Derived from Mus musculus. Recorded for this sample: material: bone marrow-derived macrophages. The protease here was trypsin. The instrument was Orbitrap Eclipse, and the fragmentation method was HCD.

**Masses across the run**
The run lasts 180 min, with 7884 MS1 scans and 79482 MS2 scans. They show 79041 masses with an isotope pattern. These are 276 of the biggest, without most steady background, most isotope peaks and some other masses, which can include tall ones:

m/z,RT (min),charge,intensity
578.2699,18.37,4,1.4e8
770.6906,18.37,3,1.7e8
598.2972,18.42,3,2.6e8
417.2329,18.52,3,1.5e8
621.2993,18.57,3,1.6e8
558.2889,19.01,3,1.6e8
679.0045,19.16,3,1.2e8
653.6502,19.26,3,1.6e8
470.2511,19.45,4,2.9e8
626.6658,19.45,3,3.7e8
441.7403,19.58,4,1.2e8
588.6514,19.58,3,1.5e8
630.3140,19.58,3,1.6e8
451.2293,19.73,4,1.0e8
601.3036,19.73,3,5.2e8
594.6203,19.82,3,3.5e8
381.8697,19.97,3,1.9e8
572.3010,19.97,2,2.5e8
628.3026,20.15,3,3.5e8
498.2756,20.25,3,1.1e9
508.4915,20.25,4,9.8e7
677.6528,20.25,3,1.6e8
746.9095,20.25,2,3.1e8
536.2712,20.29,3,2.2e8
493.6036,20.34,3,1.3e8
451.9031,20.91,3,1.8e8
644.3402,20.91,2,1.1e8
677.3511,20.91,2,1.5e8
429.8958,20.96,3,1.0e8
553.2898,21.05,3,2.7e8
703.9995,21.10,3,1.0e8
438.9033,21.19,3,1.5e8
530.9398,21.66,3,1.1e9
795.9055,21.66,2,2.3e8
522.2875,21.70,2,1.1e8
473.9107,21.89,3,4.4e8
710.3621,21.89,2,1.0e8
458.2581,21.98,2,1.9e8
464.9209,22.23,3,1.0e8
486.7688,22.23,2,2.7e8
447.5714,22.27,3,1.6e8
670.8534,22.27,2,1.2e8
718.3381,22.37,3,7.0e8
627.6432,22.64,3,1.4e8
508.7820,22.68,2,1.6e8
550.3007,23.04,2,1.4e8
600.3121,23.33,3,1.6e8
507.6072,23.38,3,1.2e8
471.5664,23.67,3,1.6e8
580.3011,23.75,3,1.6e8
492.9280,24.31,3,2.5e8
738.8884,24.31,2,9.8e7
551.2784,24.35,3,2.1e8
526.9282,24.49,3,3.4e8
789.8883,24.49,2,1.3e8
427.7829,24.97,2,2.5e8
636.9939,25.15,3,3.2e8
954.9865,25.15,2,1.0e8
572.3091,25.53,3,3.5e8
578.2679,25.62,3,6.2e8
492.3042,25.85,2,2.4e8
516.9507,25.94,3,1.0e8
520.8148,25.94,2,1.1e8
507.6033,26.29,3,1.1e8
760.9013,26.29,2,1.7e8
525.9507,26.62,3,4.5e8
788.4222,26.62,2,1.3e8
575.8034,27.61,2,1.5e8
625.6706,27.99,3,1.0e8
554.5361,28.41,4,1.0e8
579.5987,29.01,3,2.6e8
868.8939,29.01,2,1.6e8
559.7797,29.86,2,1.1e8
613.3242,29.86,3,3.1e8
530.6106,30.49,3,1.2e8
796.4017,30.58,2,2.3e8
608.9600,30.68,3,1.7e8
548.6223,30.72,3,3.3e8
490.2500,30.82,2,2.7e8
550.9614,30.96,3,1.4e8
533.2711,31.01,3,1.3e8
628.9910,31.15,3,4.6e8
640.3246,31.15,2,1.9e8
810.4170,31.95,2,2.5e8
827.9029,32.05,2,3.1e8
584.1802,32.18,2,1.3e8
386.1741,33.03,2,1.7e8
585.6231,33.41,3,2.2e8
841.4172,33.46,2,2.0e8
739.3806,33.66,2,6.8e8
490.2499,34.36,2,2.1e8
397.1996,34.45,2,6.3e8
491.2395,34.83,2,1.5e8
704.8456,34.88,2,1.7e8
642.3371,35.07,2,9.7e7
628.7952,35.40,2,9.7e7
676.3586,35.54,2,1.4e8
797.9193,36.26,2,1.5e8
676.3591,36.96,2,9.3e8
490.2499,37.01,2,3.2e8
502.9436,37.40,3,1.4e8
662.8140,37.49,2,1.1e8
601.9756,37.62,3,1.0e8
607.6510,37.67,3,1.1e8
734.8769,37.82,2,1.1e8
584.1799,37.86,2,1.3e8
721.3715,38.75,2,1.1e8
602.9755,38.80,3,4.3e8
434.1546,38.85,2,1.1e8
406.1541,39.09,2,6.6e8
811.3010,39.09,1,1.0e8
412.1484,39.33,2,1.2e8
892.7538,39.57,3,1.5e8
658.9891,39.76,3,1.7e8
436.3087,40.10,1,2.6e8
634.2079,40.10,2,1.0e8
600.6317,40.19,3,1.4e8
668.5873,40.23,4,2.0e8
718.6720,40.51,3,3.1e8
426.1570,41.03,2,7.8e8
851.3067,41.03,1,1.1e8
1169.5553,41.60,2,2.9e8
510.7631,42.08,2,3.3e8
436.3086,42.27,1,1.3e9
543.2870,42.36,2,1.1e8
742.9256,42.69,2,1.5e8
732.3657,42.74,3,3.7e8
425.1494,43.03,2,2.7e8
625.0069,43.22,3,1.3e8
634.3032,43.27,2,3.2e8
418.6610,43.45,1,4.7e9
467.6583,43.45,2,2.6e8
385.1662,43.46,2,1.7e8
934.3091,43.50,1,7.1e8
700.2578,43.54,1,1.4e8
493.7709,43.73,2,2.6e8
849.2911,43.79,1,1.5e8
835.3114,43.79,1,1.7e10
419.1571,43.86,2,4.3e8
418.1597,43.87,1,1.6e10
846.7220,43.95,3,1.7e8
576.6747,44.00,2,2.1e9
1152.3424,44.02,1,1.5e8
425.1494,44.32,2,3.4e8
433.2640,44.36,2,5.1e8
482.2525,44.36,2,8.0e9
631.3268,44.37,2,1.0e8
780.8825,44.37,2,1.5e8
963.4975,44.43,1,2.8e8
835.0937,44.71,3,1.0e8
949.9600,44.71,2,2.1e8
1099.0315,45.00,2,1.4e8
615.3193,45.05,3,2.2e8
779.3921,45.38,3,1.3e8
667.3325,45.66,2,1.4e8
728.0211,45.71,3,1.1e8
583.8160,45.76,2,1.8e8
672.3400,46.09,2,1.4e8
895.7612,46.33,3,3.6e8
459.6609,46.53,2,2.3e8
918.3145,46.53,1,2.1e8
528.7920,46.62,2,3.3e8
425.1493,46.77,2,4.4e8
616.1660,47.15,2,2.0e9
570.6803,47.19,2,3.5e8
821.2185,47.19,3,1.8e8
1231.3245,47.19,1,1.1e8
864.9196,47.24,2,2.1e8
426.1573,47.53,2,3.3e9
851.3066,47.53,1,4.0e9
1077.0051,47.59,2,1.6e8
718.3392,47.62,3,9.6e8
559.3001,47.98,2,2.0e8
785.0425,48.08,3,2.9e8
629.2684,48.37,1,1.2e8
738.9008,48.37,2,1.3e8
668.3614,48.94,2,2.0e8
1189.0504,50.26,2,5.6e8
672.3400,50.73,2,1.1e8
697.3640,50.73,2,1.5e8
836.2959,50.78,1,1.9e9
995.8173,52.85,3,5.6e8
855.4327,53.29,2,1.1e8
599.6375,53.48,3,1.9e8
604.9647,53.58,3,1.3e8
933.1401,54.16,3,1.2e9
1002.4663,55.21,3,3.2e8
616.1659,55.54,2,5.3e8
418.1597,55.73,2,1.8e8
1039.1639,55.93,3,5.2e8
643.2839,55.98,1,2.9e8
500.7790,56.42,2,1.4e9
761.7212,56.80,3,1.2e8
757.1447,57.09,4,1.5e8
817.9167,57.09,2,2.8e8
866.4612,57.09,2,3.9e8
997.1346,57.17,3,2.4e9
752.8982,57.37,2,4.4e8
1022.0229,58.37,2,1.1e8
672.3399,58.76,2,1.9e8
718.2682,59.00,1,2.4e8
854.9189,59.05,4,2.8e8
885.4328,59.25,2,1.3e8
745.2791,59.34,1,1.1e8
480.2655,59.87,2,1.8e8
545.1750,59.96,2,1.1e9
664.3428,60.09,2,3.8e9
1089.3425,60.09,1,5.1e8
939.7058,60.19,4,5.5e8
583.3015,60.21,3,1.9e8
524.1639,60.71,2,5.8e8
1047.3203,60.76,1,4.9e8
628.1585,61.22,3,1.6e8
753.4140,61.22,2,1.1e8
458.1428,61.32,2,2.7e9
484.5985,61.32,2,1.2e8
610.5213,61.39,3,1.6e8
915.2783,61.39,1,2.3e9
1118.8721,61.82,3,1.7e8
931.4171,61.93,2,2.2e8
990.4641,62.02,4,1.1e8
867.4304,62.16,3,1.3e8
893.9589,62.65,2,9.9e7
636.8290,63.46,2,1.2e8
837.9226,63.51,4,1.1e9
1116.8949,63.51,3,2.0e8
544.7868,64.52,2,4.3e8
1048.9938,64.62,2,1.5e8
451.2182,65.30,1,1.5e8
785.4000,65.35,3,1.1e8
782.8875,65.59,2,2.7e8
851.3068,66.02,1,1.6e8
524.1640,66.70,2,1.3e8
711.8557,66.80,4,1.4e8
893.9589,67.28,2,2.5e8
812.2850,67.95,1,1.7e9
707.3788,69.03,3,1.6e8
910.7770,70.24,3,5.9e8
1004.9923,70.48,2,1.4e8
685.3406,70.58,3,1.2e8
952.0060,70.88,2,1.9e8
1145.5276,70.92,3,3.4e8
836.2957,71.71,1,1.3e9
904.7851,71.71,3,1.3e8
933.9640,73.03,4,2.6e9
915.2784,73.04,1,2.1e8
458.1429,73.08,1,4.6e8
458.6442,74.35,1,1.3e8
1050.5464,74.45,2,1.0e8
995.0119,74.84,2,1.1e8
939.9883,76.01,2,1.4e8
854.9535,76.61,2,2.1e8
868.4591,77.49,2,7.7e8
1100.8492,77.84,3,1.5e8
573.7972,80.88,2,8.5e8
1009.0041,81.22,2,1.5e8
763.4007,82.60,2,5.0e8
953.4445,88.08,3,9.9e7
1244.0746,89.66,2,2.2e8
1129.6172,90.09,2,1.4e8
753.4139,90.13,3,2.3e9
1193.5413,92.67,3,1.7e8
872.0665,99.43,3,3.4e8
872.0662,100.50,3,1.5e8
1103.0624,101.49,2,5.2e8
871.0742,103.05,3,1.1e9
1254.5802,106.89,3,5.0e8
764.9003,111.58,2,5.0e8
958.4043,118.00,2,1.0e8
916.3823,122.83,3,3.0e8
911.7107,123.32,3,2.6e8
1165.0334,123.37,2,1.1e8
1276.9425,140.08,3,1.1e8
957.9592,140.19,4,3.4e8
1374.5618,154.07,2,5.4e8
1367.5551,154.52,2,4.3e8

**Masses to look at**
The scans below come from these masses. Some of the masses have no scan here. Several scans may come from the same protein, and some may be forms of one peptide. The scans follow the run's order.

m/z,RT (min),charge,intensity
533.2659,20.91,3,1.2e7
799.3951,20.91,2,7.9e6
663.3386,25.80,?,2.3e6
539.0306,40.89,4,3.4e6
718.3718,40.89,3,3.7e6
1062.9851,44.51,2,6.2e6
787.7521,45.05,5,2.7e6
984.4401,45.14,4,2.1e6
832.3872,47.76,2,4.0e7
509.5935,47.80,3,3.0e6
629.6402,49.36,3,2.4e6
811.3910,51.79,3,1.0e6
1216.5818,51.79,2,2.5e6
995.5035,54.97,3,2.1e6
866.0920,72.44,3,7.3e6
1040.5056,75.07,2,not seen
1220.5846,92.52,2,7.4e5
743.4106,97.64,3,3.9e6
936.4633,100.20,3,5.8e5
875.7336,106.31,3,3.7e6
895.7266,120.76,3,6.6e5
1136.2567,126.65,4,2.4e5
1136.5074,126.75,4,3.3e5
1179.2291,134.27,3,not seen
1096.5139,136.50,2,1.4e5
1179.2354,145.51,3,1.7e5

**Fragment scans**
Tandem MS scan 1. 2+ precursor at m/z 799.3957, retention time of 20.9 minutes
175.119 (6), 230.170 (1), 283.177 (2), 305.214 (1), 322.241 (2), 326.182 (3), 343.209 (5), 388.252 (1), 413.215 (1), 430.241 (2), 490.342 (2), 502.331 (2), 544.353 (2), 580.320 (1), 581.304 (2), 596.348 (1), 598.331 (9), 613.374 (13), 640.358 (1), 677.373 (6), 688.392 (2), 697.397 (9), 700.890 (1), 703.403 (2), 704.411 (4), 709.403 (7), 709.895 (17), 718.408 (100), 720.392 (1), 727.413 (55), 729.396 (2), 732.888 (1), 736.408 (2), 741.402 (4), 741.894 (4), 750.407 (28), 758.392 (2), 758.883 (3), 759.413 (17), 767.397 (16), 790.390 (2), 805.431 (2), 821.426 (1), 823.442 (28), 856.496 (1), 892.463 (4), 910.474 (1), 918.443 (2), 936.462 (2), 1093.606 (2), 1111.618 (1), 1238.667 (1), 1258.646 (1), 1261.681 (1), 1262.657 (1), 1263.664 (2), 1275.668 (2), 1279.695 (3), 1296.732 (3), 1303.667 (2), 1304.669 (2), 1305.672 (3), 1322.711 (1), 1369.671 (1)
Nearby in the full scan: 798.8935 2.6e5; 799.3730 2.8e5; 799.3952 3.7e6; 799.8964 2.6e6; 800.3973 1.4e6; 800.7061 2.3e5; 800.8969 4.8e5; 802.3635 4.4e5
What each peak is:
175.12	y1
343.21	y3
430.24	y4
598.33	y6
823.44	y8
326.18	y3-NH3
413.22	y4-NH3
580.32	y6-H2O
581.30	y6-NH3
805.43	y8-H2O
892.46	y9-H3PO4
544.35	b2-CH4SO
677.37	b3-H3PO4
936.46	b5-CH4SO
750.41	precursor-H3PO4++
767.40	precursor-CH4SO++
790.39	precursor-H2O++
305.21	whole tag
Candidate sequences:
* [TMTpro]-M[Oxidation]RS[Phospho]PQPASPAR: 99%
Protein: Isoform 2 of Synaptopodin (Synpo, Q8CC35-2) (or a close relative)

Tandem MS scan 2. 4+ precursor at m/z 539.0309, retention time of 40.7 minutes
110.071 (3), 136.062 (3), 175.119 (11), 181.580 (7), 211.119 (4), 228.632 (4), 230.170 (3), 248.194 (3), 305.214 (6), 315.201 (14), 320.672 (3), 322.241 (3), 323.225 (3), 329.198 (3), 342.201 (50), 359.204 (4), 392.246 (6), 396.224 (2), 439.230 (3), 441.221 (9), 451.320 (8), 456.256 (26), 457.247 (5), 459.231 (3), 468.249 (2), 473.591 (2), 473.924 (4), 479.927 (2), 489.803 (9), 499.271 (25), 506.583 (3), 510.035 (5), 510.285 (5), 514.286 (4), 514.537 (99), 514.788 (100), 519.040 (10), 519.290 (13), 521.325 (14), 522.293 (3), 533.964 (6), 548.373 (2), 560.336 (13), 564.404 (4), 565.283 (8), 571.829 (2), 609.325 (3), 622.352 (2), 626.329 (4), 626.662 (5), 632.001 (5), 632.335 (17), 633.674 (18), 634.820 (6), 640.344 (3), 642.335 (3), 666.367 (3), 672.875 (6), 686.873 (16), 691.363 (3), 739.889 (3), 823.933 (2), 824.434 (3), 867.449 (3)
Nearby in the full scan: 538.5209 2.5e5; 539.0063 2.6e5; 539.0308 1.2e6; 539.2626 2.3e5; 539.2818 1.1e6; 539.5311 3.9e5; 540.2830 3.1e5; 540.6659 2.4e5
What each peak is:
175.12	y1
359.20	y3
456.26	y4
228.63	y4++
342.20	y6++
457.25	y8++
565.28	y10++
499.27	y13+++
441.22	y15++++
392.25	b1
439.23	y4-NH3
666.37	y6-NH3
634.82	y11-NH3++
691.36	y12-NH3++
739.89	y13-NH3++
560.34	b3-H3PO4
571.83	b8-H3PO4++
622.35	b9-H3PO4++
686.87	b10-H3PO4++
514.54	precursor-H3PO4++++
305.21	whole tag
514.79	precursor-H3PO4++++ 13C
Candidate sequences:
* [TMTpro]-SVS[Phospho]PLRSETEARPPSR: 98%
Protein: Isoform 2 of Synaptopodin (Synpo, Q8CC35-2) (or a close relative)

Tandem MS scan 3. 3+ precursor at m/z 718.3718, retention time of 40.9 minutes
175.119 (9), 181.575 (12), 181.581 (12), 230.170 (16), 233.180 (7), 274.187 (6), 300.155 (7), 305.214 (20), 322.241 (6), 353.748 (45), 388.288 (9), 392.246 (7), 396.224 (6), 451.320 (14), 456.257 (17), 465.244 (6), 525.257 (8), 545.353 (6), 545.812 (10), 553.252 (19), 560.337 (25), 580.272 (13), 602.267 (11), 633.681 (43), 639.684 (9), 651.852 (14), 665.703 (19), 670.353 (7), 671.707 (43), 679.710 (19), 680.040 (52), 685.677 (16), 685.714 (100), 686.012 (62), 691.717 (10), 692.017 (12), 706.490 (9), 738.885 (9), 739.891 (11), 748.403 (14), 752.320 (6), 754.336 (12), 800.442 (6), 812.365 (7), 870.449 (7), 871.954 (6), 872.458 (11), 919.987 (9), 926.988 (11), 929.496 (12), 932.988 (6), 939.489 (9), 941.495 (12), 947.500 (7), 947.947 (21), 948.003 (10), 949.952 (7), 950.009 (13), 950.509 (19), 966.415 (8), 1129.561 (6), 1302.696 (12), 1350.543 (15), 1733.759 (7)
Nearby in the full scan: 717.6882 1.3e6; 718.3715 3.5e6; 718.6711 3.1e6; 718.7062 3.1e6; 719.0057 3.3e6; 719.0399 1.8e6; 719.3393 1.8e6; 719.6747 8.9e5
Same neutral mass as scan 2, in a different charge state and at about the same time. Shared peaks include scan 2's b1, y1 and y4.
What each peak is:
175.12	y1
456.26	y4
1129.56	y10
748.40	y13++
392.25	b1
739.89	y13-NH3++
560.34	b3-H3PO4
800.44	b12-H3PO4++
685.71	precursor-H3PO4+++
305.21	whole tag
Candidate sequences:
* [TMTpro]-SVS[Phospho]PLRSETEARPPSR: 90%
Protein: Isoform 2 of Synaptopodin (Synpo, Q8CC35-2) (or a close relative)

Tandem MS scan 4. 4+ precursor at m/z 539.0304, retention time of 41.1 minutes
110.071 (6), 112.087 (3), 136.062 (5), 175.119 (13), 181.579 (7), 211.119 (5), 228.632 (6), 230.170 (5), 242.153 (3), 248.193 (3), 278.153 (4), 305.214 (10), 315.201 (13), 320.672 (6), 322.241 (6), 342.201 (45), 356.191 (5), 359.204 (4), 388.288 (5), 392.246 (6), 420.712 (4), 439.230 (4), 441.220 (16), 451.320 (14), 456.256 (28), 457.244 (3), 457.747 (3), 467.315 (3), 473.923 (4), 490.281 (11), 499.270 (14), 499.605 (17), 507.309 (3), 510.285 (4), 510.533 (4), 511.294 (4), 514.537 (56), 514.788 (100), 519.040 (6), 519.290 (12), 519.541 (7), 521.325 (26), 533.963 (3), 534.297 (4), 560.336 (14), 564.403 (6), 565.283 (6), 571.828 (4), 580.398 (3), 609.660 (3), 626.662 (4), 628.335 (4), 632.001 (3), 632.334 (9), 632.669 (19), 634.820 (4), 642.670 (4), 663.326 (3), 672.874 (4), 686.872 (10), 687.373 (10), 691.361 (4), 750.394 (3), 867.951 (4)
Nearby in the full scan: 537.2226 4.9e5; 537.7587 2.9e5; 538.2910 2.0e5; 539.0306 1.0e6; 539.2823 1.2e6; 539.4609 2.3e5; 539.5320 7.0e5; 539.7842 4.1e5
The same neutral mass as scan 3, in a different charge state and at about the same time. Recurring here: scan 3's b1, y1 and y4.
What each peak is:
175.12	y1
359.20	y3
456.26	y4
228.63	y4++
342.20	y6++
457.24	y8++
565.28	y10++
499.27	y13+++
441.22	y15++++
392.25	b1
439.23	y4-NH3
634.82	y11-NH3++
691.36	y12-NH3++
560.34	b3-H3PO4
507.31	b7-H3PO4++
571.83	b8-H3PO4++
686.87	b10-H3PO4++
514.54	precursor-H3PO4++++
112.09	R-NH3 immonium
305.21	whole tag
457.75	y8++ 13C
499.61	y13+++ 13C
514.79	precursor-H3PO4++++ 13C
687.37	b10-H3PO4++ 13C
Candidate sequences:
* [TMTpro]-SVS[Phospho]PLRSETEARPPSR: 95%
Protein: Isoform 2 of Synaptopodin (Synpo, Q8CC35-2) (or a close relative)

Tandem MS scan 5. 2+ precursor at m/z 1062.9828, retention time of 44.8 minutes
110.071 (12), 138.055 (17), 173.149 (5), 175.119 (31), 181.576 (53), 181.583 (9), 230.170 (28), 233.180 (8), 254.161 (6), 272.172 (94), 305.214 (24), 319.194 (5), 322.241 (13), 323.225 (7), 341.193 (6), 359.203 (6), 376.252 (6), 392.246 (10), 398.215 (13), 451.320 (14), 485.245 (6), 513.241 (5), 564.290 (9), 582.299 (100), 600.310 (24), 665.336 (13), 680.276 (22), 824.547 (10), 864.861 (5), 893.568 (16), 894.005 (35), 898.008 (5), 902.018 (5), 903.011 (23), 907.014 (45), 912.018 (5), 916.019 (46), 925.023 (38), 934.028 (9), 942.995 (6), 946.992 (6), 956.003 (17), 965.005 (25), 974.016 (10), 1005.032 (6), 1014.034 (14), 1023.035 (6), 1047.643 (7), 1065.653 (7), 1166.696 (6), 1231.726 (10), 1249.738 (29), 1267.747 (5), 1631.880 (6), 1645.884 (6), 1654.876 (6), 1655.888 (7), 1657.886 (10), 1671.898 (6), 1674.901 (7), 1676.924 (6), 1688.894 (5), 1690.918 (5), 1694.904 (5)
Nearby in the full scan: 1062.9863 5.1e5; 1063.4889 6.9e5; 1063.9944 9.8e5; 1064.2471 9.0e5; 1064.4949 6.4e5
What each peak is:
175.12	y1
272.17	y2
680.28	y6
392.25	b1
824.55	b2
254.16	y2-H2O
341.19	y3-H3PO4
398.22	y4-H3PO4
485.25	y5-H3PO4
582.30	y6-H3PO4
893.57	b3-H3PO4
1065.65	b5-H3PO4
1166.70	b6-H3PO4
305.21	whole tag
Candidate sequences:
* [TMTpro]-SK[TMTpro]S[Phospho]ATTT[Phospho]PSGS[Phospho]PR: 65%
* [TMTpro]-SK[TMTpro]SAT[Phospho]TT[Phospho]PSGS[Phospho]PR: 20%
* [TMTpro]-SK[TMTpro]SATT[Phospho]T[Phospho]PSGS[Phospho]PR: 15%
Protein: AP2 associated kinase 1 (Aak1, A0A571BEI2)

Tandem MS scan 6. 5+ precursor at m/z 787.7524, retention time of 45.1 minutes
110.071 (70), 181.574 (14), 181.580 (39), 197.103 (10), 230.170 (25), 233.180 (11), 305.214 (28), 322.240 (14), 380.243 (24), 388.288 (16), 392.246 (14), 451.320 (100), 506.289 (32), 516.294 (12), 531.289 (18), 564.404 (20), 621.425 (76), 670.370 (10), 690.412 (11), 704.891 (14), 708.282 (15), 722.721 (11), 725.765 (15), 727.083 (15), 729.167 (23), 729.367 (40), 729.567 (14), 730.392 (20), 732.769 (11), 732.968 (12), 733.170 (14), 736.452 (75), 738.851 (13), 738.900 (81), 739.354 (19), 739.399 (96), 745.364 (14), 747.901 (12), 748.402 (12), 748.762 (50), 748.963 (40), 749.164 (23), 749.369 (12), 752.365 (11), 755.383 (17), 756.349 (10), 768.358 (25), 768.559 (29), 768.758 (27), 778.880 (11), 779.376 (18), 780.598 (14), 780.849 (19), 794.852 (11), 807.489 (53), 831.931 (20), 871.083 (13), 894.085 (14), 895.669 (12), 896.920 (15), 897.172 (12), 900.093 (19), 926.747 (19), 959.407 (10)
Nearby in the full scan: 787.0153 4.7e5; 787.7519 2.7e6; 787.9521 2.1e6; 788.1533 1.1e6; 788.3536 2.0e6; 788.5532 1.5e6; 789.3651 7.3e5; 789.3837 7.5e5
What each peak is:
451.32	y1
564.40	y2
621.43	y3
736.45	y4
807.49	y5
516.29	y7++
392.25	b1
506.29	b2
738.90	b8-H3PO4++
778.88	b8-H2O++
779.38	b8-NH3++
831.93	b10-H3PO4++
690.41	int(QK[TMTpro]E)
110.07	H immonium
305.21	whole tag
739.40	b8-H3PO4++ 13C
Candidate sequences:
* [TMTpro]-SNPQK[TMTpro]EDS[Phospho]ADEHRS[Phospho]S[Phospho]EEESHADGLK[TMTpro]: 45%
* [TMTpro]-SNPQK[TMTpro]EDS[Phospho]ADEHRS[Phospho]SEEES[Phospho]HADGLK[TMTpro]: 20%
* [TMTpro]-SNPQK[TMTpro]EDS[Phospho]ADEHRSS[Phospho]EEES[Phospho]HADGLK[TMTpro]: 20%
* none of these: 15%
Protein: Zinc finger and SCAN domain-containing protein 21 (Zscan21, Q07231)

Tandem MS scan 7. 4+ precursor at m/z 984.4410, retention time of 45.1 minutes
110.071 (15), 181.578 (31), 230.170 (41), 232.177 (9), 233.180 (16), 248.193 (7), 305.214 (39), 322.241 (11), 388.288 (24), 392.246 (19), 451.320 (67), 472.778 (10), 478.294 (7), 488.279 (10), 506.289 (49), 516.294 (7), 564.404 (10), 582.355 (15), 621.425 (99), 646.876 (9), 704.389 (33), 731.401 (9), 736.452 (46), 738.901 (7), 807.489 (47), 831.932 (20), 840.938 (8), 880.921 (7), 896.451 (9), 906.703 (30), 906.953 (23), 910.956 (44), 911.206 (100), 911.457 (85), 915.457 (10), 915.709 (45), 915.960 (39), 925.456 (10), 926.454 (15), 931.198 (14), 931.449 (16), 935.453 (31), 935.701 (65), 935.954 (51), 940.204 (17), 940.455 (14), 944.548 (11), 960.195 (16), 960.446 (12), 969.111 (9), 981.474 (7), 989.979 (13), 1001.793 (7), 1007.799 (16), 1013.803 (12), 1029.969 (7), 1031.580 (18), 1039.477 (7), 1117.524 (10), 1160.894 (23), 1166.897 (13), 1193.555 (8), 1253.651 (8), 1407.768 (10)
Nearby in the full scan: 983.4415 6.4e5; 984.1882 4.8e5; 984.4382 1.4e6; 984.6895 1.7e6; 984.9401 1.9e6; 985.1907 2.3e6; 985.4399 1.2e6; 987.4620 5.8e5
What each peak is:
451.32	y1
564.40	y2
621.43	y3
736.45	y4
807.49	y5
944.55	y6
472.78	y6++
1031.58	y7
516.29	y7++
392.25	b1
506.29	b2
731.40	b4
582.36	b5++
646.88	b6++
1407.77	b7
704.39	b7++
880.92	b10++
488.28	b2-H2O
738.90	b8-H3PO4++
831.93	b10-H3PO4++
896.45	b11-H3PO4++
478.29	a2
110.07	H immonium
305.21	whole tag
Candidate sequences:
* [TMTpro]-SNPQK[TMTpro]EDS[Phospho]ADEHRS[Phospho]S[Phospho]EEESHADGLK[TMTpro]: 95%
Protein: Zinc finger and SCAN domain-containing protein 21 (Zscan21, Q07231)

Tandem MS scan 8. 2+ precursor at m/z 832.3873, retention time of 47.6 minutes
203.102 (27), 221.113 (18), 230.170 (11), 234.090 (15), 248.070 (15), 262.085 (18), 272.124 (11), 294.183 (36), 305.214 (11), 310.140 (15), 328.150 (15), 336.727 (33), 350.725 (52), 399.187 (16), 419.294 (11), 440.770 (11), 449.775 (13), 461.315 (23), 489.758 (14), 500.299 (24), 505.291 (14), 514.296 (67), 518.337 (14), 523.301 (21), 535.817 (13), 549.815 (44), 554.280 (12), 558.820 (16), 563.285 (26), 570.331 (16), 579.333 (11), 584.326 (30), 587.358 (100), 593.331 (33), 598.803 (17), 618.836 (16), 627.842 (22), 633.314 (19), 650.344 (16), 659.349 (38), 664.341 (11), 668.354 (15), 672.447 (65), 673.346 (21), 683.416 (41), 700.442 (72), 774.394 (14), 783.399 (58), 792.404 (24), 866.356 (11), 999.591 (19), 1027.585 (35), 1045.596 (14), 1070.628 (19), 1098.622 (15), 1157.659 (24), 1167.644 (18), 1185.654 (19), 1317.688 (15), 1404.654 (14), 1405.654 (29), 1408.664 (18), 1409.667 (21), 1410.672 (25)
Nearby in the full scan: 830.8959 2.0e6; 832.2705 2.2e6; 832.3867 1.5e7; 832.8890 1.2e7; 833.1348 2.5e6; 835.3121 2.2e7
What each peak is:
221.11	y2
866.36	y8
461.32	b1
518.34	b2
563.29	b7++
598.80	b8++
203.10	y2-H2O
587.36	b3-H3PO4
700.44	b4-H3PO4
449.78	b6-H3PO4++
489.76	b6-H2O++
1027.59	b7-H3PO4
514.30	b7-H3PO4++
554.28	b7-H2O++
1098.62	b8-H3PO4
549.82	b8-H3PO4++
1185.65	b9-H3PO4
593.33	b9-H3PO4++
633.31	b9-H2O++
673.35	b10-H3PO4++
783.40	precursor-H3PO4++
234.09	int(C[Carbamidomethyl]T-CO)
248.07	int(SC[Carbamidomethyl])
262.09	int(C[Carbamidomethyl]T)
310.14	int(PTE-H2O)
328.15	int(PTE)
399.19	int(PTEA)
305.21	whole tag
Candidate sequences:
* [TMTpro]-RGS[Phospho]LPTEASC[Carbamidomethyl]TT: 99%
Protein: Isoform 2 of Synaptopodin (Synpo, Q8CC35-2) (or a close relative)

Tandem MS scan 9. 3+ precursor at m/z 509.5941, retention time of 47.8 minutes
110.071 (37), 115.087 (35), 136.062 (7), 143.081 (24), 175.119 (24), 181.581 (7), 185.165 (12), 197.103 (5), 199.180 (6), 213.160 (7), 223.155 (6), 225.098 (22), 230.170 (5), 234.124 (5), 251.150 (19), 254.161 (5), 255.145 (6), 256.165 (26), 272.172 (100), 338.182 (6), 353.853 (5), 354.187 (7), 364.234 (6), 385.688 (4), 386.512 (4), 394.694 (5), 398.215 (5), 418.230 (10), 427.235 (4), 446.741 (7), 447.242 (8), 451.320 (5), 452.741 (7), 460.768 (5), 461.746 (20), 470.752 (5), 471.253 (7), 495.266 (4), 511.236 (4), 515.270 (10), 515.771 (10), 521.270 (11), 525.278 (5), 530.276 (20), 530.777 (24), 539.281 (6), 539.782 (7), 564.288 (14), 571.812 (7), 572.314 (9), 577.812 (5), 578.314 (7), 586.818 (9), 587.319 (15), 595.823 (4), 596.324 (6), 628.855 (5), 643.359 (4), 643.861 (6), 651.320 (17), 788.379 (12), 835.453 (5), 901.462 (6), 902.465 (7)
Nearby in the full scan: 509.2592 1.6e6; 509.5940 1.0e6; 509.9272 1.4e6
What each peak is: no ion series assigned
Candidate sequences: unknown

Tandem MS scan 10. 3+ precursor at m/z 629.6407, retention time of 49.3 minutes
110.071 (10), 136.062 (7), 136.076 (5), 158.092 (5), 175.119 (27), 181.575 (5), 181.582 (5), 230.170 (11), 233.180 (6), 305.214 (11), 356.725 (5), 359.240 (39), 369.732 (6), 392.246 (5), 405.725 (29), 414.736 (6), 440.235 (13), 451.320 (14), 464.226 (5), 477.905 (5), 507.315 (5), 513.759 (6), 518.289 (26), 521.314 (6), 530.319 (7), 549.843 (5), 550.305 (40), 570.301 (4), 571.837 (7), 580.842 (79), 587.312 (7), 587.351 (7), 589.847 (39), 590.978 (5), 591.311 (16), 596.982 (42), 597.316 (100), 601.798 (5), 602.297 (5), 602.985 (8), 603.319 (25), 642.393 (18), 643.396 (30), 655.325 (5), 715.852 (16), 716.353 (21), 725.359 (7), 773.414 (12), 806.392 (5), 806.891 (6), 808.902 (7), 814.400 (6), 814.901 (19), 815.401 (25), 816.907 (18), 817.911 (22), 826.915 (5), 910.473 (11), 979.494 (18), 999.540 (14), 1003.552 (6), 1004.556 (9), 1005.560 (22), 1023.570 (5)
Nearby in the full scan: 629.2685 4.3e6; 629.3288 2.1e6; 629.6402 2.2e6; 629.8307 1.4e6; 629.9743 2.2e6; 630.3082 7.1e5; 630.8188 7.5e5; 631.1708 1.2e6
What each peak is:
175.12	y1
359.24	y3
587.35	y5
773.41	y7
910.47	y8
405.73	b4++
158.09	y1-NH3
979.49	y9-H3PO4
440.24	b5-H3PO4++
601.80	b8-H3PO4++
715.85	b10-H3PO4++
596.98	precursor-H3PO4+++
110.07	H immonium
136.08	Y immonium
305.21	whole tag
602.30	b8-H3PO4++ 13C
716.35	b10-H3PO4++ 13C
Candidate sequences:
* [TMTpro]-YRADS[Phospho]HGELDLAR: 99%
Protein: Acyl-coenzyme A thioesterase 1 (Acot1, O55137) (or a close relative)

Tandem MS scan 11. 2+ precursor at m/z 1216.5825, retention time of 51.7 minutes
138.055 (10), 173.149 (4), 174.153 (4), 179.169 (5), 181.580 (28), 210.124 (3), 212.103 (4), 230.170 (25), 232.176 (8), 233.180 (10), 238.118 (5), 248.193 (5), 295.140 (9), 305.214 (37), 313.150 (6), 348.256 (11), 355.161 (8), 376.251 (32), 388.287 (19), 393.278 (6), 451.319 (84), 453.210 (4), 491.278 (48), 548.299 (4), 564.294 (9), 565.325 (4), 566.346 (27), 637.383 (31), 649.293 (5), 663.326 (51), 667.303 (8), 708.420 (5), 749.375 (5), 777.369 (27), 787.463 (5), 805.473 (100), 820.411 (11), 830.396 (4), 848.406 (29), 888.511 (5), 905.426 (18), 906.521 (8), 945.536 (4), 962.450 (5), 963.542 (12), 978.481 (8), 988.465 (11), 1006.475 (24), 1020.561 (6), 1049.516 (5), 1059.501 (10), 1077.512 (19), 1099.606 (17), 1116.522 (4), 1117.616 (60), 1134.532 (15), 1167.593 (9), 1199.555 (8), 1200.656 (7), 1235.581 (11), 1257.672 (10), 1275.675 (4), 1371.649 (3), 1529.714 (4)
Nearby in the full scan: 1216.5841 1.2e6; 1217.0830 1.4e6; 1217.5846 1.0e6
What each peak is:
451.32	y1
566.35	y2
637.38	y3
708.42	y4
805.47	y5
906.52	y6
963.54	y7
1020.56	y8
1117.62	y9
376.25	b1
491.28	b2
548.30	b3
663.33	b4
777.37	b5
848.41	b6
905.43	b7
1006.48	b8
1077.51	b9
1134.53	b10
787.46	y5-H2O
888.51	y6-H2O
945.54	y7-H2O
1099.61	y9-H2O
1200.66	y10-H3PO4
1257.67	y11-H3PO4
962.45	y18-H2O++
830.40	b6-H2O
988.47	b8-H2O
1059.50	b9-H2O
1116.52	b10-H2O
1371.65	b13-H3PO4
1529.71	b15-H3PO4
348.26	a1
749.38	a5
820.41	a6
978.48	a8
1049.52	a9
1167.59	precursor-H3PO4++
212.10	int(PGG)
313.15	int(PGGT)
355.16	int(PAAD)
305.21	whole tag
Candidate sequences:
* [TMTpro]-ADGDNAGTAGT[Phospho]PGGTPAADK[TMTpro]: 99%
Protein: SWI/SNF-related matrix-associated actin-dependent regulator of chromatin subfamily D member 2 (Smarcd2, Q99JR8)

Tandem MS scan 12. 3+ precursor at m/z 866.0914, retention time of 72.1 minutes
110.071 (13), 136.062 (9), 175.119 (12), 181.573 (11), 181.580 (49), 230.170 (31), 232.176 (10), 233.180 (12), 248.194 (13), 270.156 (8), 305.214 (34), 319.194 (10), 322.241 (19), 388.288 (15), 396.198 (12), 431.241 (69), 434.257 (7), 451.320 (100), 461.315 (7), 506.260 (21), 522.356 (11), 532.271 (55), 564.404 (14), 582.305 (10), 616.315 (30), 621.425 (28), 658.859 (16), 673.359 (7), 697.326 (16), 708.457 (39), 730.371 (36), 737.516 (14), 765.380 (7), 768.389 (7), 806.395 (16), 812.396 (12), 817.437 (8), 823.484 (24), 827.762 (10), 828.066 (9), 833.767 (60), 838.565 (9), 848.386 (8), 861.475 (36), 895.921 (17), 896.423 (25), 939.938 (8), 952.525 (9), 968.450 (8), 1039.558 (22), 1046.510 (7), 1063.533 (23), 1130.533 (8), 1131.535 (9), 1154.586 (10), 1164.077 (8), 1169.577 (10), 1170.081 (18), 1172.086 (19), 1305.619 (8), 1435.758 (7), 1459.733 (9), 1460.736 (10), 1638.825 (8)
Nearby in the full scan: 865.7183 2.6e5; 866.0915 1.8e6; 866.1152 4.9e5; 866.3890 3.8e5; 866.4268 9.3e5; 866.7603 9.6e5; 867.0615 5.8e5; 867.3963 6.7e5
What each peak is:
451.32	y1
564.40	y2
621.43	y3
708.46	y4
823.48	y5
952.53	y6
1039.56	y7
1154.59	y8
461.32	b1
861.48	b5
431.24	b5++
1063.53	b7
532.27	b7++
1435.76	y11-H3PO4
1046.51	b7-NH3
616.32	b9-H3PO4++
1459.73	b11-H3PO4
730.37	b11-H3PO4++
895.92	b14-H3PO4++
305.21	whole tag
896.42	b14-H3PO4++ 13C
1460.74	b11-H3PO4 13C
Candidate sequences:
* [TMTpro]-RSPTDSDVS[Phospho]LDSEDSGLK[TMTpro]: 99%
Protein: Isoform 2 of Synaptopodin (Synpo, Q8CC35-2) (or a close relative)

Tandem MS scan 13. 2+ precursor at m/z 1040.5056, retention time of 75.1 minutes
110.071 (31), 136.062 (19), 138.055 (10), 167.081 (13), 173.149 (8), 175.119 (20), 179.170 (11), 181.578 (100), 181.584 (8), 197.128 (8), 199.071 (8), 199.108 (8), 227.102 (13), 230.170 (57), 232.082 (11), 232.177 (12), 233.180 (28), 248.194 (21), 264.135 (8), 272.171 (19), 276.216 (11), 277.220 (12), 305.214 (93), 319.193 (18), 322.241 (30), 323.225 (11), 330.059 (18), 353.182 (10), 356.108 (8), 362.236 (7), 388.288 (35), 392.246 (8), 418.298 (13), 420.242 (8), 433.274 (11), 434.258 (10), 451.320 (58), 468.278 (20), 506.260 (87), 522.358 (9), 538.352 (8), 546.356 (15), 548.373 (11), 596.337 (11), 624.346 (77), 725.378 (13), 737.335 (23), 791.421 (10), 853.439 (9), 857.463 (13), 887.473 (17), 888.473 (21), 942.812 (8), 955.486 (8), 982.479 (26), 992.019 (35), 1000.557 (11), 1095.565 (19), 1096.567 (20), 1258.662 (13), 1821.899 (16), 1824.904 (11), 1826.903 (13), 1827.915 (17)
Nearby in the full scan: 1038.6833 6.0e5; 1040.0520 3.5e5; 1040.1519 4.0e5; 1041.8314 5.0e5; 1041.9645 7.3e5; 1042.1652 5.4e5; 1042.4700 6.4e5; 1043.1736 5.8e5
What each peak is:
175.12	y1
272.17	y2
624.35	y6
468.28	b1
596.34	b2
725.38	b3
853.44	b4
982.48	b5
1095.57	b6
887.47	y9-H3PO4
1000.56	y10-H3PO4
305.21	whole tag
1096.57	b6 13C
Candidate sequences:
* [TMTpro]-YQEQELPPS[Phospho]PPSAPR: 99%
Protein: Ras-related protein R-Ras (Rras, P10833)

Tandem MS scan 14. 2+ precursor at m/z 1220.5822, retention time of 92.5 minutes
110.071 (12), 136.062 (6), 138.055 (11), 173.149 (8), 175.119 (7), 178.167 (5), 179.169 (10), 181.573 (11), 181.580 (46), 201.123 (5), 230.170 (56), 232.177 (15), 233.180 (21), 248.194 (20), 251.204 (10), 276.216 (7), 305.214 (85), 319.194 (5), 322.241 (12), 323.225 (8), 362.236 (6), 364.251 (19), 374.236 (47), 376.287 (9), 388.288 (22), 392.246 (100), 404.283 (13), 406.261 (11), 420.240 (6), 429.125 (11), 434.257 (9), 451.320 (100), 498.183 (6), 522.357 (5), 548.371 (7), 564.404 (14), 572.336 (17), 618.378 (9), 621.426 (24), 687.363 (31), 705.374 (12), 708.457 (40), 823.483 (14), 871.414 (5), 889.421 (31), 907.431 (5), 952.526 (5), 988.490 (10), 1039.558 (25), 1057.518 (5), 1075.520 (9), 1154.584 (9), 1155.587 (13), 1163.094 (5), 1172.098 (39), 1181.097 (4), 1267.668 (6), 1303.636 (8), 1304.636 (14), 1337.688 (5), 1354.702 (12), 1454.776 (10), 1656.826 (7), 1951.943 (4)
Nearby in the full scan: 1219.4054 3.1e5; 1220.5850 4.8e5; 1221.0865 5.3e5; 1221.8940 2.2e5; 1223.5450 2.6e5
Relative to scan 12, this peptide measures about 156.10 Da lighter. The peaks in common include scan 12's y1, y2, y3, y4, y5, y6, y7 and y8. Moved by the same mass: that scan's b5 to 705.37 (b4 here).
What each peak is:
451.32	y1
564.40	y2
621.43	y3
708.46	y4
823.48	y5
952.53	y6
1039.56	y7
1154.58	y8
1267.67	y9
1354.70	y10
392.25	b1
705.37	b4
572.34	b3-H2O
687.36	b4-H2O
889.42	b6-H3PO4
988.49	b7-H3PO4
1075.52	b8-H3PO4
1303.64	b10-H3PO4
364.25	a1
201.12	int(SL)
305.21	whole tag
1155.59	y8 13C
Candidate sequences:
* [TMTpro]-SPTDS[Phospho]DVSLDSEDSGLK[TMTpro]: 85%
* [TMTpro]-SPT[Phospho]DSDVSLDSEDSGLK[TMTpro]: 5%
* [TMTpro]-S[Phospho]PTDSDVSLDSEDSGLK[TMTpro]: 5%
Protein: Isoform 2 of Synaptopodin (Synpo, Q8CC35-2) (or a close relative)

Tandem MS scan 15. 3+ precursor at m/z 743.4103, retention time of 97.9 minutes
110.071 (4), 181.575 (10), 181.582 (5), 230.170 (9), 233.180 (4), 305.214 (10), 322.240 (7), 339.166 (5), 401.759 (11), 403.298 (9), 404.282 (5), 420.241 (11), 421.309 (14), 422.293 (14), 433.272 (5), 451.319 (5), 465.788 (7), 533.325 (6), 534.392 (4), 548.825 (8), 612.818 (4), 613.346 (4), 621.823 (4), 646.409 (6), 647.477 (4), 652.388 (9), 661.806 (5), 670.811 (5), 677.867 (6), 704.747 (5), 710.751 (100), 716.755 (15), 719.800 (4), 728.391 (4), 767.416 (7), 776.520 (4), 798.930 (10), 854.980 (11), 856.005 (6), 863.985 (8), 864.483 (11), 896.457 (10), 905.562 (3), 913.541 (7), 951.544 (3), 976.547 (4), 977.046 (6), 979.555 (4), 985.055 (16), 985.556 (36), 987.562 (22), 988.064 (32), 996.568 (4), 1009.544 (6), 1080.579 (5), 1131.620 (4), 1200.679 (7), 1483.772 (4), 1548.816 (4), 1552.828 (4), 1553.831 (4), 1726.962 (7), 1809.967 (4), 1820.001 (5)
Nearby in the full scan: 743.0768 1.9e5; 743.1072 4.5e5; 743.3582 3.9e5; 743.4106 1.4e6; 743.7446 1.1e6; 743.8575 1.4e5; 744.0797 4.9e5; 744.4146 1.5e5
What each peak is:
652.39	y5
767.42	y6
864.48	y7
1548.82	y13
951.54	b5
110.07	H immonium
305.21	whole tag
Candidate sequences:
* [TMTpro]-IVYRDGLWGPDQHVLR: 40%
* none of these: 60%
Protein: Serine/threonine-protein kinase N1 (Pkn1, D6RH37), if the peptide is right

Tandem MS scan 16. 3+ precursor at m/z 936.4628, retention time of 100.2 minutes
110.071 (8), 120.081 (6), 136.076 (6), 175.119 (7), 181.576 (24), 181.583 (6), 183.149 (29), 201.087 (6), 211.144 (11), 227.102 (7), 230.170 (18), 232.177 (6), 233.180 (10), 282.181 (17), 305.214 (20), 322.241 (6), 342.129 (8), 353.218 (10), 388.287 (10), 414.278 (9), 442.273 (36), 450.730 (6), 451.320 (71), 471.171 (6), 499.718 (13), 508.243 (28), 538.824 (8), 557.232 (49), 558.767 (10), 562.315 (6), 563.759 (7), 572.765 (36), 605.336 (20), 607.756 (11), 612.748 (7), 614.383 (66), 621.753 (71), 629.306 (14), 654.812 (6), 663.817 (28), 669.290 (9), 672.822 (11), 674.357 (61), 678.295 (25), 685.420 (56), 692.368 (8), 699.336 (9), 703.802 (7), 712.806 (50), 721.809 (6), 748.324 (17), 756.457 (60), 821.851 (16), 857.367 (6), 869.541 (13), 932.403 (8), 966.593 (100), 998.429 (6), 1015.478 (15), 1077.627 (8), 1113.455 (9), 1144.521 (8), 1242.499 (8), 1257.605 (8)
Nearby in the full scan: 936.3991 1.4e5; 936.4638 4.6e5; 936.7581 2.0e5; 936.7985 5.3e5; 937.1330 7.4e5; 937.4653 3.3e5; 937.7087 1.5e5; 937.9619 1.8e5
What each peak is:
451.32	y1
614.38	y2
685.42	y3
756.46	y4
869.54	y5
966.59	y6
442.27	b1
605.34	b2
998.43	b5
499.72	b5++
1113.46	b6
557.23	b6++
1242.50	b7
621.75	b7++
678.30	b8++
721.81	b9++
821.85	b11++
857.37	b12++
1077.63	y7-NH3
674.36	b3-H3PO4
450.73	b5-H3PO4++
1015.48	b6-H3PO4
508.24	b6-H3PO4++
1144.52	b7-H3PO4
572.77	b7-H3PO4++
612.75	b7-H2O++
1257.61	b8-H3PO4
629.31	b8-H3PO4++
669.29	b8-H2O++
672.82	b9-H3PO4++
712.81	b9-H2O++
748.32	b10-H2O++
414.28	a1
183.15	int(PI-CO)
201.09	int(AE)
211.14	int(PI)
227.10	int(PE)
282.18	int(PIA)
342.13	int(PED)
353.22	int(PIAA)
471.17	int(PEDE)
110.07	H immonium
136.08	Y immonium
305.21	whole tag
Candidate sequences:
* [TMTpro]-HYS[Phospho]PEDELSAEAQPIAAYK[TMTpro]: 99%
Protein: AP2 associated kinase 1 (Aak1, A0A571BEI2)

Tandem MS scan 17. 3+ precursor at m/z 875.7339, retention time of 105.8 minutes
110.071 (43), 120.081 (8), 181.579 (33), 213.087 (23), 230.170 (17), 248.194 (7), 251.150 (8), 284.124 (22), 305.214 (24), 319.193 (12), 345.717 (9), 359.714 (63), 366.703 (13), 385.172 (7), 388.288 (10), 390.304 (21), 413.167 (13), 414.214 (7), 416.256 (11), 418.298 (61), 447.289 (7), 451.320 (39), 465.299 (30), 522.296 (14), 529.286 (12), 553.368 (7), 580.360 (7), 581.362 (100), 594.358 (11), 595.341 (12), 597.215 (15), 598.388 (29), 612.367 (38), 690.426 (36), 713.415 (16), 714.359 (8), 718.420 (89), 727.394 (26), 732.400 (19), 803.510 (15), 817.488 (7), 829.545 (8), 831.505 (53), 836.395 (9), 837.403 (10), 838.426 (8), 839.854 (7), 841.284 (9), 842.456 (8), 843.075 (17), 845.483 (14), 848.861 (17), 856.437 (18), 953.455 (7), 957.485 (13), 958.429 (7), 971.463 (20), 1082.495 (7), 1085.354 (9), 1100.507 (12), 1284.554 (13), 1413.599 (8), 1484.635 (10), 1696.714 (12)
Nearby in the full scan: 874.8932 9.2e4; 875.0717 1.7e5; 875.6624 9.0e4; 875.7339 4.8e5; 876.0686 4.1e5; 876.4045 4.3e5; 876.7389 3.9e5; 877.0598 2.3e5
What each peak is: no ion series assigned
Candidate sequences: no confident match

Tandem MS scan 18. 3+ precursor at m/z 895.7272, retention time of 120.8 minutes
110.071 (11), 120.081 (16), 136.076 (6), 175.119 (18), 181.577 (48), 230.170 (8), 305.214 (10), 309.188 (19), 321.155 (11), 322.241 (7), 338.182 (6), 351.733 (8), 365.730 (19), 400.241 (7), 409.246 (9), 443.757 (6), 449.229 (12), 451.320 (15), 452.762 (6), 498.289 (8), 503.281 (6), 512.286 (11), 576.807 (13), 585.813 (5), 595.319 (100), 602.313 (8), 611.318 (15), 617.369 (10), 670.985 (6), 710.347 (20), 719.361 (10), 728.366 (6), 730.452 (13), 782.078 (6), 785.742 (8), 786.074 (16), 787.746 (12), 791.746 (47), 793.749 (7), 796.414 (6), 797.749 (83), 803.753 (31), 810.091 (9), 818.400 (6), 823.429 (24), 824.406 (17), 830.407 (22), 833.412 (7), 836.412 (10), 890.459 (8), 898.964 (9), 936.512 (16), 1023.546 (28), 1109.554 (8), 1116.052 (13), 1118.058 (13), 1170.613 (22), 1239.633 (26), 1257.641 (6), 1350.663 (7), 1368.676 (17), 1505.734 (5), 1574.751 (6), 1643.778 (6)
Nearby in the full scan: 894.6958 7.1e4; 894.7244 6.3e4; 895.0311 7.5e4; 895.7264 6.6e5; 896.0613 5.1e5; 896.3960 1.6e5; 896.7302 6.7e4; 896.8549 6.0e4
What each peak is:
175.12	y1
338.18	y2
595.32	y5
710.35	y6
823.43	y7
936.51	y8
1023.55	y9
1170.61	y10
585.81	y10++
321.16	y2-NH3
576.81	y10-H2O++
1239.63	y11-H3PO4
1368.68	y12-H3PO4
1505.73	y13-H3PO4
617.37	b3-H3PO4
309.19	b3-H3PO4++
730.45	b4-H3PO4
365.73	b4-H3PO4++
449.23	b5-H3PO4++
110.07	H immonium
120.08	F immonium
136.08	Y immonium
305.21	whole tag
Candidate sequences:
* [TMTpro]-RSS[Phospho]IS[Phospho]SHES[Phospho]FSILDSGIYR: 40%
* [TMTpro]-RS[Phospho]SIS[Phospho]SHES[Phospho]FSILDSGIYR: 25%
* [TMTpro]-RSS[Phospho]ISS[Phospho]HES[Phospho]FSILDSGIYR: 20%
* [TMTpro]-RS[Phospho]SISS[Phospho]HES[Phospho]FSILDSGIYR: 10%
Protein: BLOC-2 complex member HPS5 (Hps5, P59438)

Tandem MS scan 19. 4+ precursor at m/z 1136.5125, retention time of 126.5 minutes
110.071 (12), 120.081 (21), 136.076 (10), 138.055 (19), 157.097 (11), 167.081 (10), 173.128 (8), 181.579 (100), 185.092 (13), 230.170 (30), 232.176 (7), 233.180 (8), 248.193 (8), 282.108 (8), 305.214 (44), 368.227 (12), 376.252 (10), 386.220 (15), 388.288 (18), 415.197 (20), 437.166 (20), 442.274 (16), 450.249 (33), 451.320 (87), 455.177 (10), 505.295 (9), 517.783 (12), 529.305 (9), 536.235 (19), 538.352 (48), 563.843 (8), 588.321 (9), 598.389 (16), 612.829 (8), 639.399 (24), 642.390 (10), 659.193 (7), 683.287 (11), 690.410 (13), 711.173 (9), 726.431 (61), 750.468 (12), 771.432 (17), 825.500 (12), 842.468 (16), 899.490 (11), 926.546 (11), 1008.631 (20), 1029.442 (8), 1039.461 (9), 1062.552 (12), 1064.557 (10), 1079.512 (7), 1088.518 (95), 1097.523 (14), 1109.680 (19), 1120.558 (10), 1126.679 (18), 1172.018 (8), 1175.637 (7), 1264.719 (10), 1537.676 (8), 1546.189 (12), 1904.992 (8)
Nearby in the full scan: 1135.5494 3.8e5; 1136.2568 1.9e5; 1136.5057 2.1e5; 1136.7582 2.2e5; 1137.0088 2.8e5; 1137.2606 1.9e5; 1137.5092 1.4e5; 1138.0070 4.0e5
What each peak is:
451.32	y1
538.35	y2
639.40	y3
726.43	y4
825.50	y5
926.55	y6
442.27	b1
529.31	b2
642.39	b3
771.43	b4
386.22	b4++
842.47	b5
899.49	b6
450.25	b6++
1062.55	b7
1175.64	b8
588.32	b8++
110.07	H immonium
120.08	F immonium
136.08	Y immonium
305.21	whole tag
Candidate sequences:
* [TMTpro]-HSLEAGYIC[Carbamidomethyl]DAES[Phospho]DLDERVS[Phospho]DDDLDPSFTVSTSK[TMTpro] picked at isotope +1: 55%
* [TMTpro]-HSLEAGYIC[Carbamidomethyl]DAES[Phospho]DLDERVSDDDLDPS[Phospho]FTVSTSK[TMTpro] picked at isotope +1: 20%
* [TMTpro]-HSLEAGYIC[Carbamidomethyl]DAESDLDERVS[Phospho]DDDLDPS[Phospho]FTVSTSK[TMTpro] picked at isotope +1: 15%
Protein: Fibrosin (Fbrs, A0A1N9PTV1)

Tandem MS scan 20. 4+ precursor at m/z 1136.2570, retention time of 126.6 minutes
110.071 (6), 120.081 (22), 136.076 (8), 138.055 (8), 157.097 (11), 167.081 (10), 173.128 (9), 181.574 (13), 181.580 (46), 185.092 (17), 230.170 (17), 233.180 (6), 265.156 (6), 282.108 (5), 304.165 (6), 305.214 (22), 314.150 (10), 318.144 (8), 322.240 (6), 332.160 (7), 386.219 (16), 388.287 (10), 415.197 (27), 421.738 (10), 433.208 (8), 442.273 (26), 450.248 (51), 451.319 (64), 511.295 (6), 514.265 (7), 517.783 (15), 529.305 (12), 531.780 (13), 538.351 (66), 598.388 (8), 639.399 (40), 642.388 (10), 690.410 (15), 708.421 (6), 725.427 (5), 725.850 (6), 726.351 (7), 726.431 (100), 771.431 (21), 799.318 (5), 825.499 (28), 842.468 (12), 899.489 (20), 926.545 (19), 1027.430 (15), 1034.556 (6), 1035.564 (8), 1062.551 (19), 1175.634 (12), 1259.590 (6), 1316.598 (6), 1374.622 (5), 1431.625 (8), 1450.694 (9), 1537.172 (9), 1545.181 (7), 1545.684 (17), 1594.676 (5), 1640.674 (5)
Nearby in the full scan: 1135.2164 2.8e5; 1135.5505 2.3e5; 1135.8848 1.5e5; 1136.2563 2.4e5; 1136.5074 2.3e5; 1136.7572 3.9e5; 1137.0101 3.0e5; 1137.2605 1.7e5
What each peak is:
451.32	y1
538.35	y2
639.40	y3
726.43	y4
825.50	y5
926.55	y6
442.27	b1
529.31	b2
265.16	b2++
642.39	b3
771.43	b4
386.22	b4++
842.47	b5
421.74	b5++
899.49	b6
450.25	b6++
1062.55	b7
531.78	b7++
1175.63	b8
1450.69	b10
725.85	b10++
708.42	y4-H2O
511.30	b2-H2O
1594.68	b25-NH3++
1034.56	a7
514.27	int(LDER)
110.07	H immonium
120.08	F immonium
136.08	Y immonium
305.21	whole tag
726.35	b10++ 13C
1035.56	a7 13C
Candidate sequences:
* [TMTpro]-HSLEAGYIC[Carbamidomethyl]DAES[Phospho]DLDERVSDDDLDPS[Phospho]FTVSTSK[TMTpro]: 50%
* [TMTpro]-HSLEAGYIC[Carbamidomethyl]DAESDLDERVS[Phospho]DDDLDPS[Phospho]FTVSTSK[TMTpro]: 25%
* [TMTpro]-HSLEAGYIC[Carbamidomethyl]DAES[Phospho]DLDERVS[Phospho]DDDLDPSFTVSTSK[TMTpro]: 25%
Protein: Fibrosin (Fbrs, A0A1N9PTV1)

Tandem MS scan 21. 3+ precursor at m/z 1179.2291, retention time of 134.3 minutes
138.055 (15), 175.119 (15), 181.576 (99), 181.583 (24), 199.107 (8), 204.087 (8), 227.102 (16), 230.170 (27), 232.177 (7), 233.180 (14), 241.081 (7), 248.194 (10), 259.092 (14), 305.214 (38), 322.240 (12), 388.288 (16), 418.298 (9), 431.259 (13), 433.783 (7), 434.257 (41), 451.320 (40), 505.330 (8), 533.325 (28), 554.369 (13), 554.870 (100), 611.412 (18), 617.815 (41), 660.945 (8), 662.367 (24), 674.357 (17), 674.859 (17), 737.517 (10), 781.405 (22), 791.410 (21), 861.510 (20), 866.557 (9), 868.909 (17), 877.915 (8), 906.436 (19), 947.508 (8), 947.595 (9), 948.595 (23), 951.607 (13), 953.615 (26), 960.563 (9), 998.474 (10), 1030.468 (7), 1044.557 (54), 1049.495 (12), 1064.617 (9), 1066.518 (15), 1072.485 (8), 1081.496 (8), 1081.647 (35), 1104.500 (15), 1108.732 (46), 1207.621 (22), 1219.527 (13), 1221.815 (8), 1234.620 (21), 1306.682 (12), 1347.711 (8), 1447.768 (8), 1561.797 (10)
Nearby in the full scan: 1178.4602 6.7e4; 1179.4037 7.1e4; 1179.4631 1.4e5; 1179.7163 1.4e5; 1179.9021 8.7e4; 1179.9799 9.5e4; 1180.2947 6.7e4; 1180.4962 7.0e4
What each peak is:
175.12	y1
947.51	y8
1044.56	y9
1207.62	y10
1306.68	y11
861.51	b5
431.26	b5++
1234.62	b8
617.82	b8++
1347.71	b9
674.36	b9++
1561.80	b11
781.41	b11++
1066.52	b17-H3PO4++
305.21	whole tag
674.86	b9++ 13C
Candidate sequences:
* [TMTpro]-RATLDEEDLVDSLS[Phospho]EGDVYPNGLQVNFR: 50%
* [TMTpro]-RATLDEEDLVDS[Phospho]LSEGDVYPNGLQVNFR: 40%
Protein: Endothelin-converting enzyme 1 (Ece1, Q4PZA2)

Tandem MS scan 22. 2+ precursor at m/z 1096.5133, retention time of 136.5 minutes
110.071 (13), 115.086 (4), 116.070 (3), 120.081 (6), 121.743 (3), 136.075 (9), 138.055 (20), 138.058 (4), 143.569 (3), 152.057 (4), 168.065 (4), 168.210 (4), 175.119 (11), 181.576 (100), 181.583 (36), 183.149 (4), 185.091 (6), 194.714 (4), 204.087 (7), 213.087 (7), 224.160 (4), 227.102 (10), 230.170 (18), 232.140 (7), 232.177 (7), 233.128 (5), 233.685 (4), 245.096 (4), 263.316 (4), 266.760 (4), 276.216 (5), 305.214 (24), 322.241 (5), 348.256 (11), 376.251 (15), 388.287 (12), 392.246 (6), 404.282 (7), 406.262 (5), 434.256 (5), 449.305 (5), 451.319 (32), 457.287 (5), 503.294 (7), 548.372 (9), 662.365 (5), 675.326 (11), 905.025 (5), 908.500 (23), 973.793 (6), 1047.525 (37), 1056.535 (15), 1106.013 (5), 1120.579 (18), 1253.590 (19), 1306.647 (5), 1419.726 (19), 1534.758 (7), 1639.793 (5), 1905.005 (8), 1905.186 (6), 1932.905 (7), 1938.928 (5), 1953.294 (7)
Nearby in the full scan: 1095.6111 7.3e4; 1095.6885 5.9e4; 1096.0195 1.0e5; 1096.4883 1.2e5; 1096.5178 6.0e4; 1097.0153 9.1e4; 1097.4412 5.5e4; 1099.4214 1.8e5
What each peak is:
175.12	y1
662.37	y6
908.50	y8
1120.58	y10
1306.65	y12
1419.73	y13
1534.76	y14
376.25	b1
675.33	b4-H3PO4
348.26	a1
1047.53	precursor-H3PO4++
120.08	F immonium
305.21	whole tag
Candidate sequences:
* [TMTpro]-AS[Phospho]DDLGEPDVFATAPFR: 99%
Protein: AP2 associated kinase 1 (Aak1, A0A571BEI2)

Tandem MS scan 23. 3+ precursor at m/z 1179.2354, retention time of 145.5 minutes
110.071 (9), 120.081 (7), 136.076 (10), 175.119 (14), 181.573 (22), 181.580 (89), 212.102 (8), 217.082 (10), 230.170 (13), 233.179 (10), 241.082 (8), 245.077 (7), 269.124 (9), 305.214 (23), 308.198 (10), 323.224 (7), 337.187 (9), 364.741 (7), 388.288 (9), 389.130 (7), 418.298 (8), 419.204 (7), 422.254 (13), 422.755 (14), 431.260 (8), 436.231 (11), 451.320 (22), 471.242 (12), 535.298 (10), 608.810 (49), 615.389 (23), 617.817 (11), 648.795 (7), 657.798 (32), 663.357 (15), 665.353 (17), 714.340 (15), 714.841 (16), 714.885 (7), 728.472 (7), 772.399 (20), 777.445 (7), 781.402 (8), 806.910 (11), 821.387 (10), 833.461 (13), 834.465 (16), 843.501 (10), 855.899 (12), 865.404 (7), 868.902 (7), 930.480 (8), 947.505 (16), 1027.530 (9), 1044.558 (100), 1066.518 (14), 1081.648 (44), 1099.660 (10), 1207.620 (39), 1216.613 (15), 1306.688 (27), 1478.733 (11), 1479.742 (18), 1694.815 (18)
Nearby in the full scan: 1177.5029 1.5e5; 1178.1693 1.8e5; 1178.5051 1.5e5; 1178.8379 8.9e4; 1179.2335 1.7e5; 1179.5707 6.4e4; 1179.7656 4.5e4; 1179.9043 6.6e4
What each peak is:
175.12	y1
436.23	y3
535.30	y4
663.36	y5
833.46	y7
947.51	y8
1044.56	y9
1207.62	y10
1306.69	y11
1478.73	y13
1694.82	y15
471.24	b5++
657.80	b8++
714.34	b9++
821.39	b11++
419.20	y3-NH3
930.48	y8-NH3
1027.53	y9-NH3
615.39	b3-H3PO4
308.20	b3-H3PO4++
728.47	b4-H3PO4
364.74	b4-H3PO4++
843.50	b5-H3PO4
422.25	b5-H3PO4++
1216.61	b8-H3PO4
608.81	b8-H3PO4++
648.80	b8-H2O++
665.35	b9-H3PO4++
714.89	b10-H3PO4++
772.40	b11-H3PO4++
855.90	b12-H2O++
1066.52	b17-H3PO4++
212.10	int(PN)
217.08	int(SE)
245.08	int(DE)
269.12	int(PNG)
389.13	int(SEGD)
120.08	F immonium
136.08	Y immonium
305.21	whole tag
422.76	b5-H3PO4++ 13C
714.84	b9++ 13C
1479.74	y13 13C
Candidate sequences:
* [TMTpro]-RAT[Phospho]LDEEDLVDSLSEGDVYPNGLQVNFR: 99%
Protein: Endothelin-converting enzyme 1 (Ece1, Q4PZA2)

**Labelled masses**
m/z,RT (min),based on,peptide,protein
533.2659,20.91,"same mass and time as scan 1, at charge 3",[TMTpro]-M[Oxidation]RS[Phospho]PQPASPAR,Synpo (or a close relative)
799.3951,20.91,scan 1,[TMTpro]-M[Oxidation]RS[Phospho]PQPASPAR,Synpo (or a close relative)
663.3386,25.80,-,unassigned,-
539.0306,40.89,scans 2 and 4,[TMTpro]-SVS[Phospho]PLRSETEARPPSR,Synpo (or a close relative)
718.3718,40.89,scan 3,[TMTpro]-SVS[Phospho]PLRSETEARPPSR,Synpo (or a close relative)
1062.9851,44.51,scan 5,[TMTpro]-SK[TMTpro]S[Phospho]ATTT[Phospho]PSGS[Phospho]PR (site uncertain),Aak1
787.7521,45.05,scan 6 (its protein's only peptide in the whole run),[TMTpro]-SNPQK[TMTpro]EDS[Phospho]ADEHRS[Phospho]S[Phospho]EEESHADGLK[TMTpro] (site uncertain),Zscan21 (rests on one peptide)
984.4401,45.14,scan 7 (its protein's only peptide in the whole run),[TMTpro]-SNPQK[TMTpro]EDS[Phospho]ADEHRS[Phospho]S[Phospho]EEESHADGLK[TMTpro],Zscan21 (rests on one peptide)
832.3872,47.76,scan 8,[TMTpro]-RGS[Phospho]LPTEASC[Carbamidomethyl]TT,Synpo (or a close relative)
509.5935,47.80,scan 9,unassigned,-
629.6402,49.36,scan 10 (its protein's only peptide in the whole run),[TMTpro]-YRADS[Phospho]HGELDLAR,Acot1 (or a close relative) (rests on one peptide)
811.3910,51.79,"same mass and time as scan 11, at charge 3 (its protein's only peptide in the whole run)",[TMTpro]-ADGDNAGTAGT[Phospho]PGGTPAADK[TMTpro],Smarcd2 (rests on one peptide)
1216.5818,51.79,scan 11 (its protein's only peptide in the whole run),[TMTpro]-ADGDNAGTAGT[Phospho]PGGTPAADK[TMTpro],Smarcd2 (rests on one peptide)
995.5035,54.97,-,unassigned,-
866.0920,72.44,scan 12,[TMTpro]-RSPTDSDVS[Phospho]LDSEDSGLK[TMTpro],Synpo (or a close relative)
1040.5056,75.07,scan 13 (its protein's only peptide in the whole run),[TMTpro]-YQEQELPPS[Phospho]PPSAPR,Rras (rests on one peptide)
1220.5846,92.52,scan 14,[TMTpro]-SPTDS[Phospho]DVSLDSEDSGLK[TMTpro] (site uncertain),Synpo (or a close relative)
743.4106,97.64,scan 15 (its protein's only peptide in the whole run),[TMTpro]-IVYRDGLWGPDQHVLR (only a guess),"Pkn1, if the peptide is right (rests on one peptide)"
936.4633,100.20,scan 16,[TMTpro]-HYS[Phospho]PEDELSAEAQPIAAYK[TMTpro],Aak1
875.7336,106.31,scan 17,unassigned,-
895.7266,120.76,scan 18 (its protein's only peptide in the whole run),[TMTpro]-RSS[Phospho]IS[Phospho]SHES[Phospho]FSILDSGIYR (site uncertain),Hps5 (rests on one peptide)
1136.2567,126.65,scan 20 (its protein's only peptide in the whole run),[TMTpro]-HSLEAGYIC[Carbamidomethyl]DAES[Phospho]DLDERVSDDDLDPS[Phospho]FTVSTSK[TMTpro] (site uncertain),Fbrs (rests on one peptide)
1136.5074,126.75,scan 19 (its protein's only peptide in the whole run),[TMTpro]-HSLEAGYIC[Carbamidomethyl]DAES[Phospho]DLDERVS[Phospho]DDDLDPSFTVSTSK[TMTpro] picked at isotope +1 (site uncertain),Fbrs (rests on one peptide)
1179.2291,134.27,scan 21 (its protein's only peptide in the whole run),[TMTpro]-RATLDEEDLVDSLS[Phospho]EGDVYPNGLQVNFR (site uncertain),Ece1 (rests on one peptide)
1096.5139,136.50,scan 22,[TMTpro]-AS[Phospho]DDLGEPDVFATAPFR,Aak1
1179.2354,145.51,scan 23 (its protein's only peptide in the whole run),[TMTpro]-RAT[Phospho]LDEEDLVDSLSEGDVYPNGLQVNFR,Ece1 (rests on one peptide)

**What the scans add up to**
- Scans 1, 2, 3, 4, 8, 12 and 14: 5 peptides of Isoform 2 of Synaptopodin (Synpo, Q8CC35-2). These scans cover residues 741-756, 801-811, 851-868 and 890-901 of its 901 residues. Each could also come from a close relative.
- Scans 5, 16 and 22: 3 peptides of AP2 associated kinase 1 (Aak1, A0A571BEI2). These scans cover residues 16-28, 270-286 and 446-464 of its 510 residues.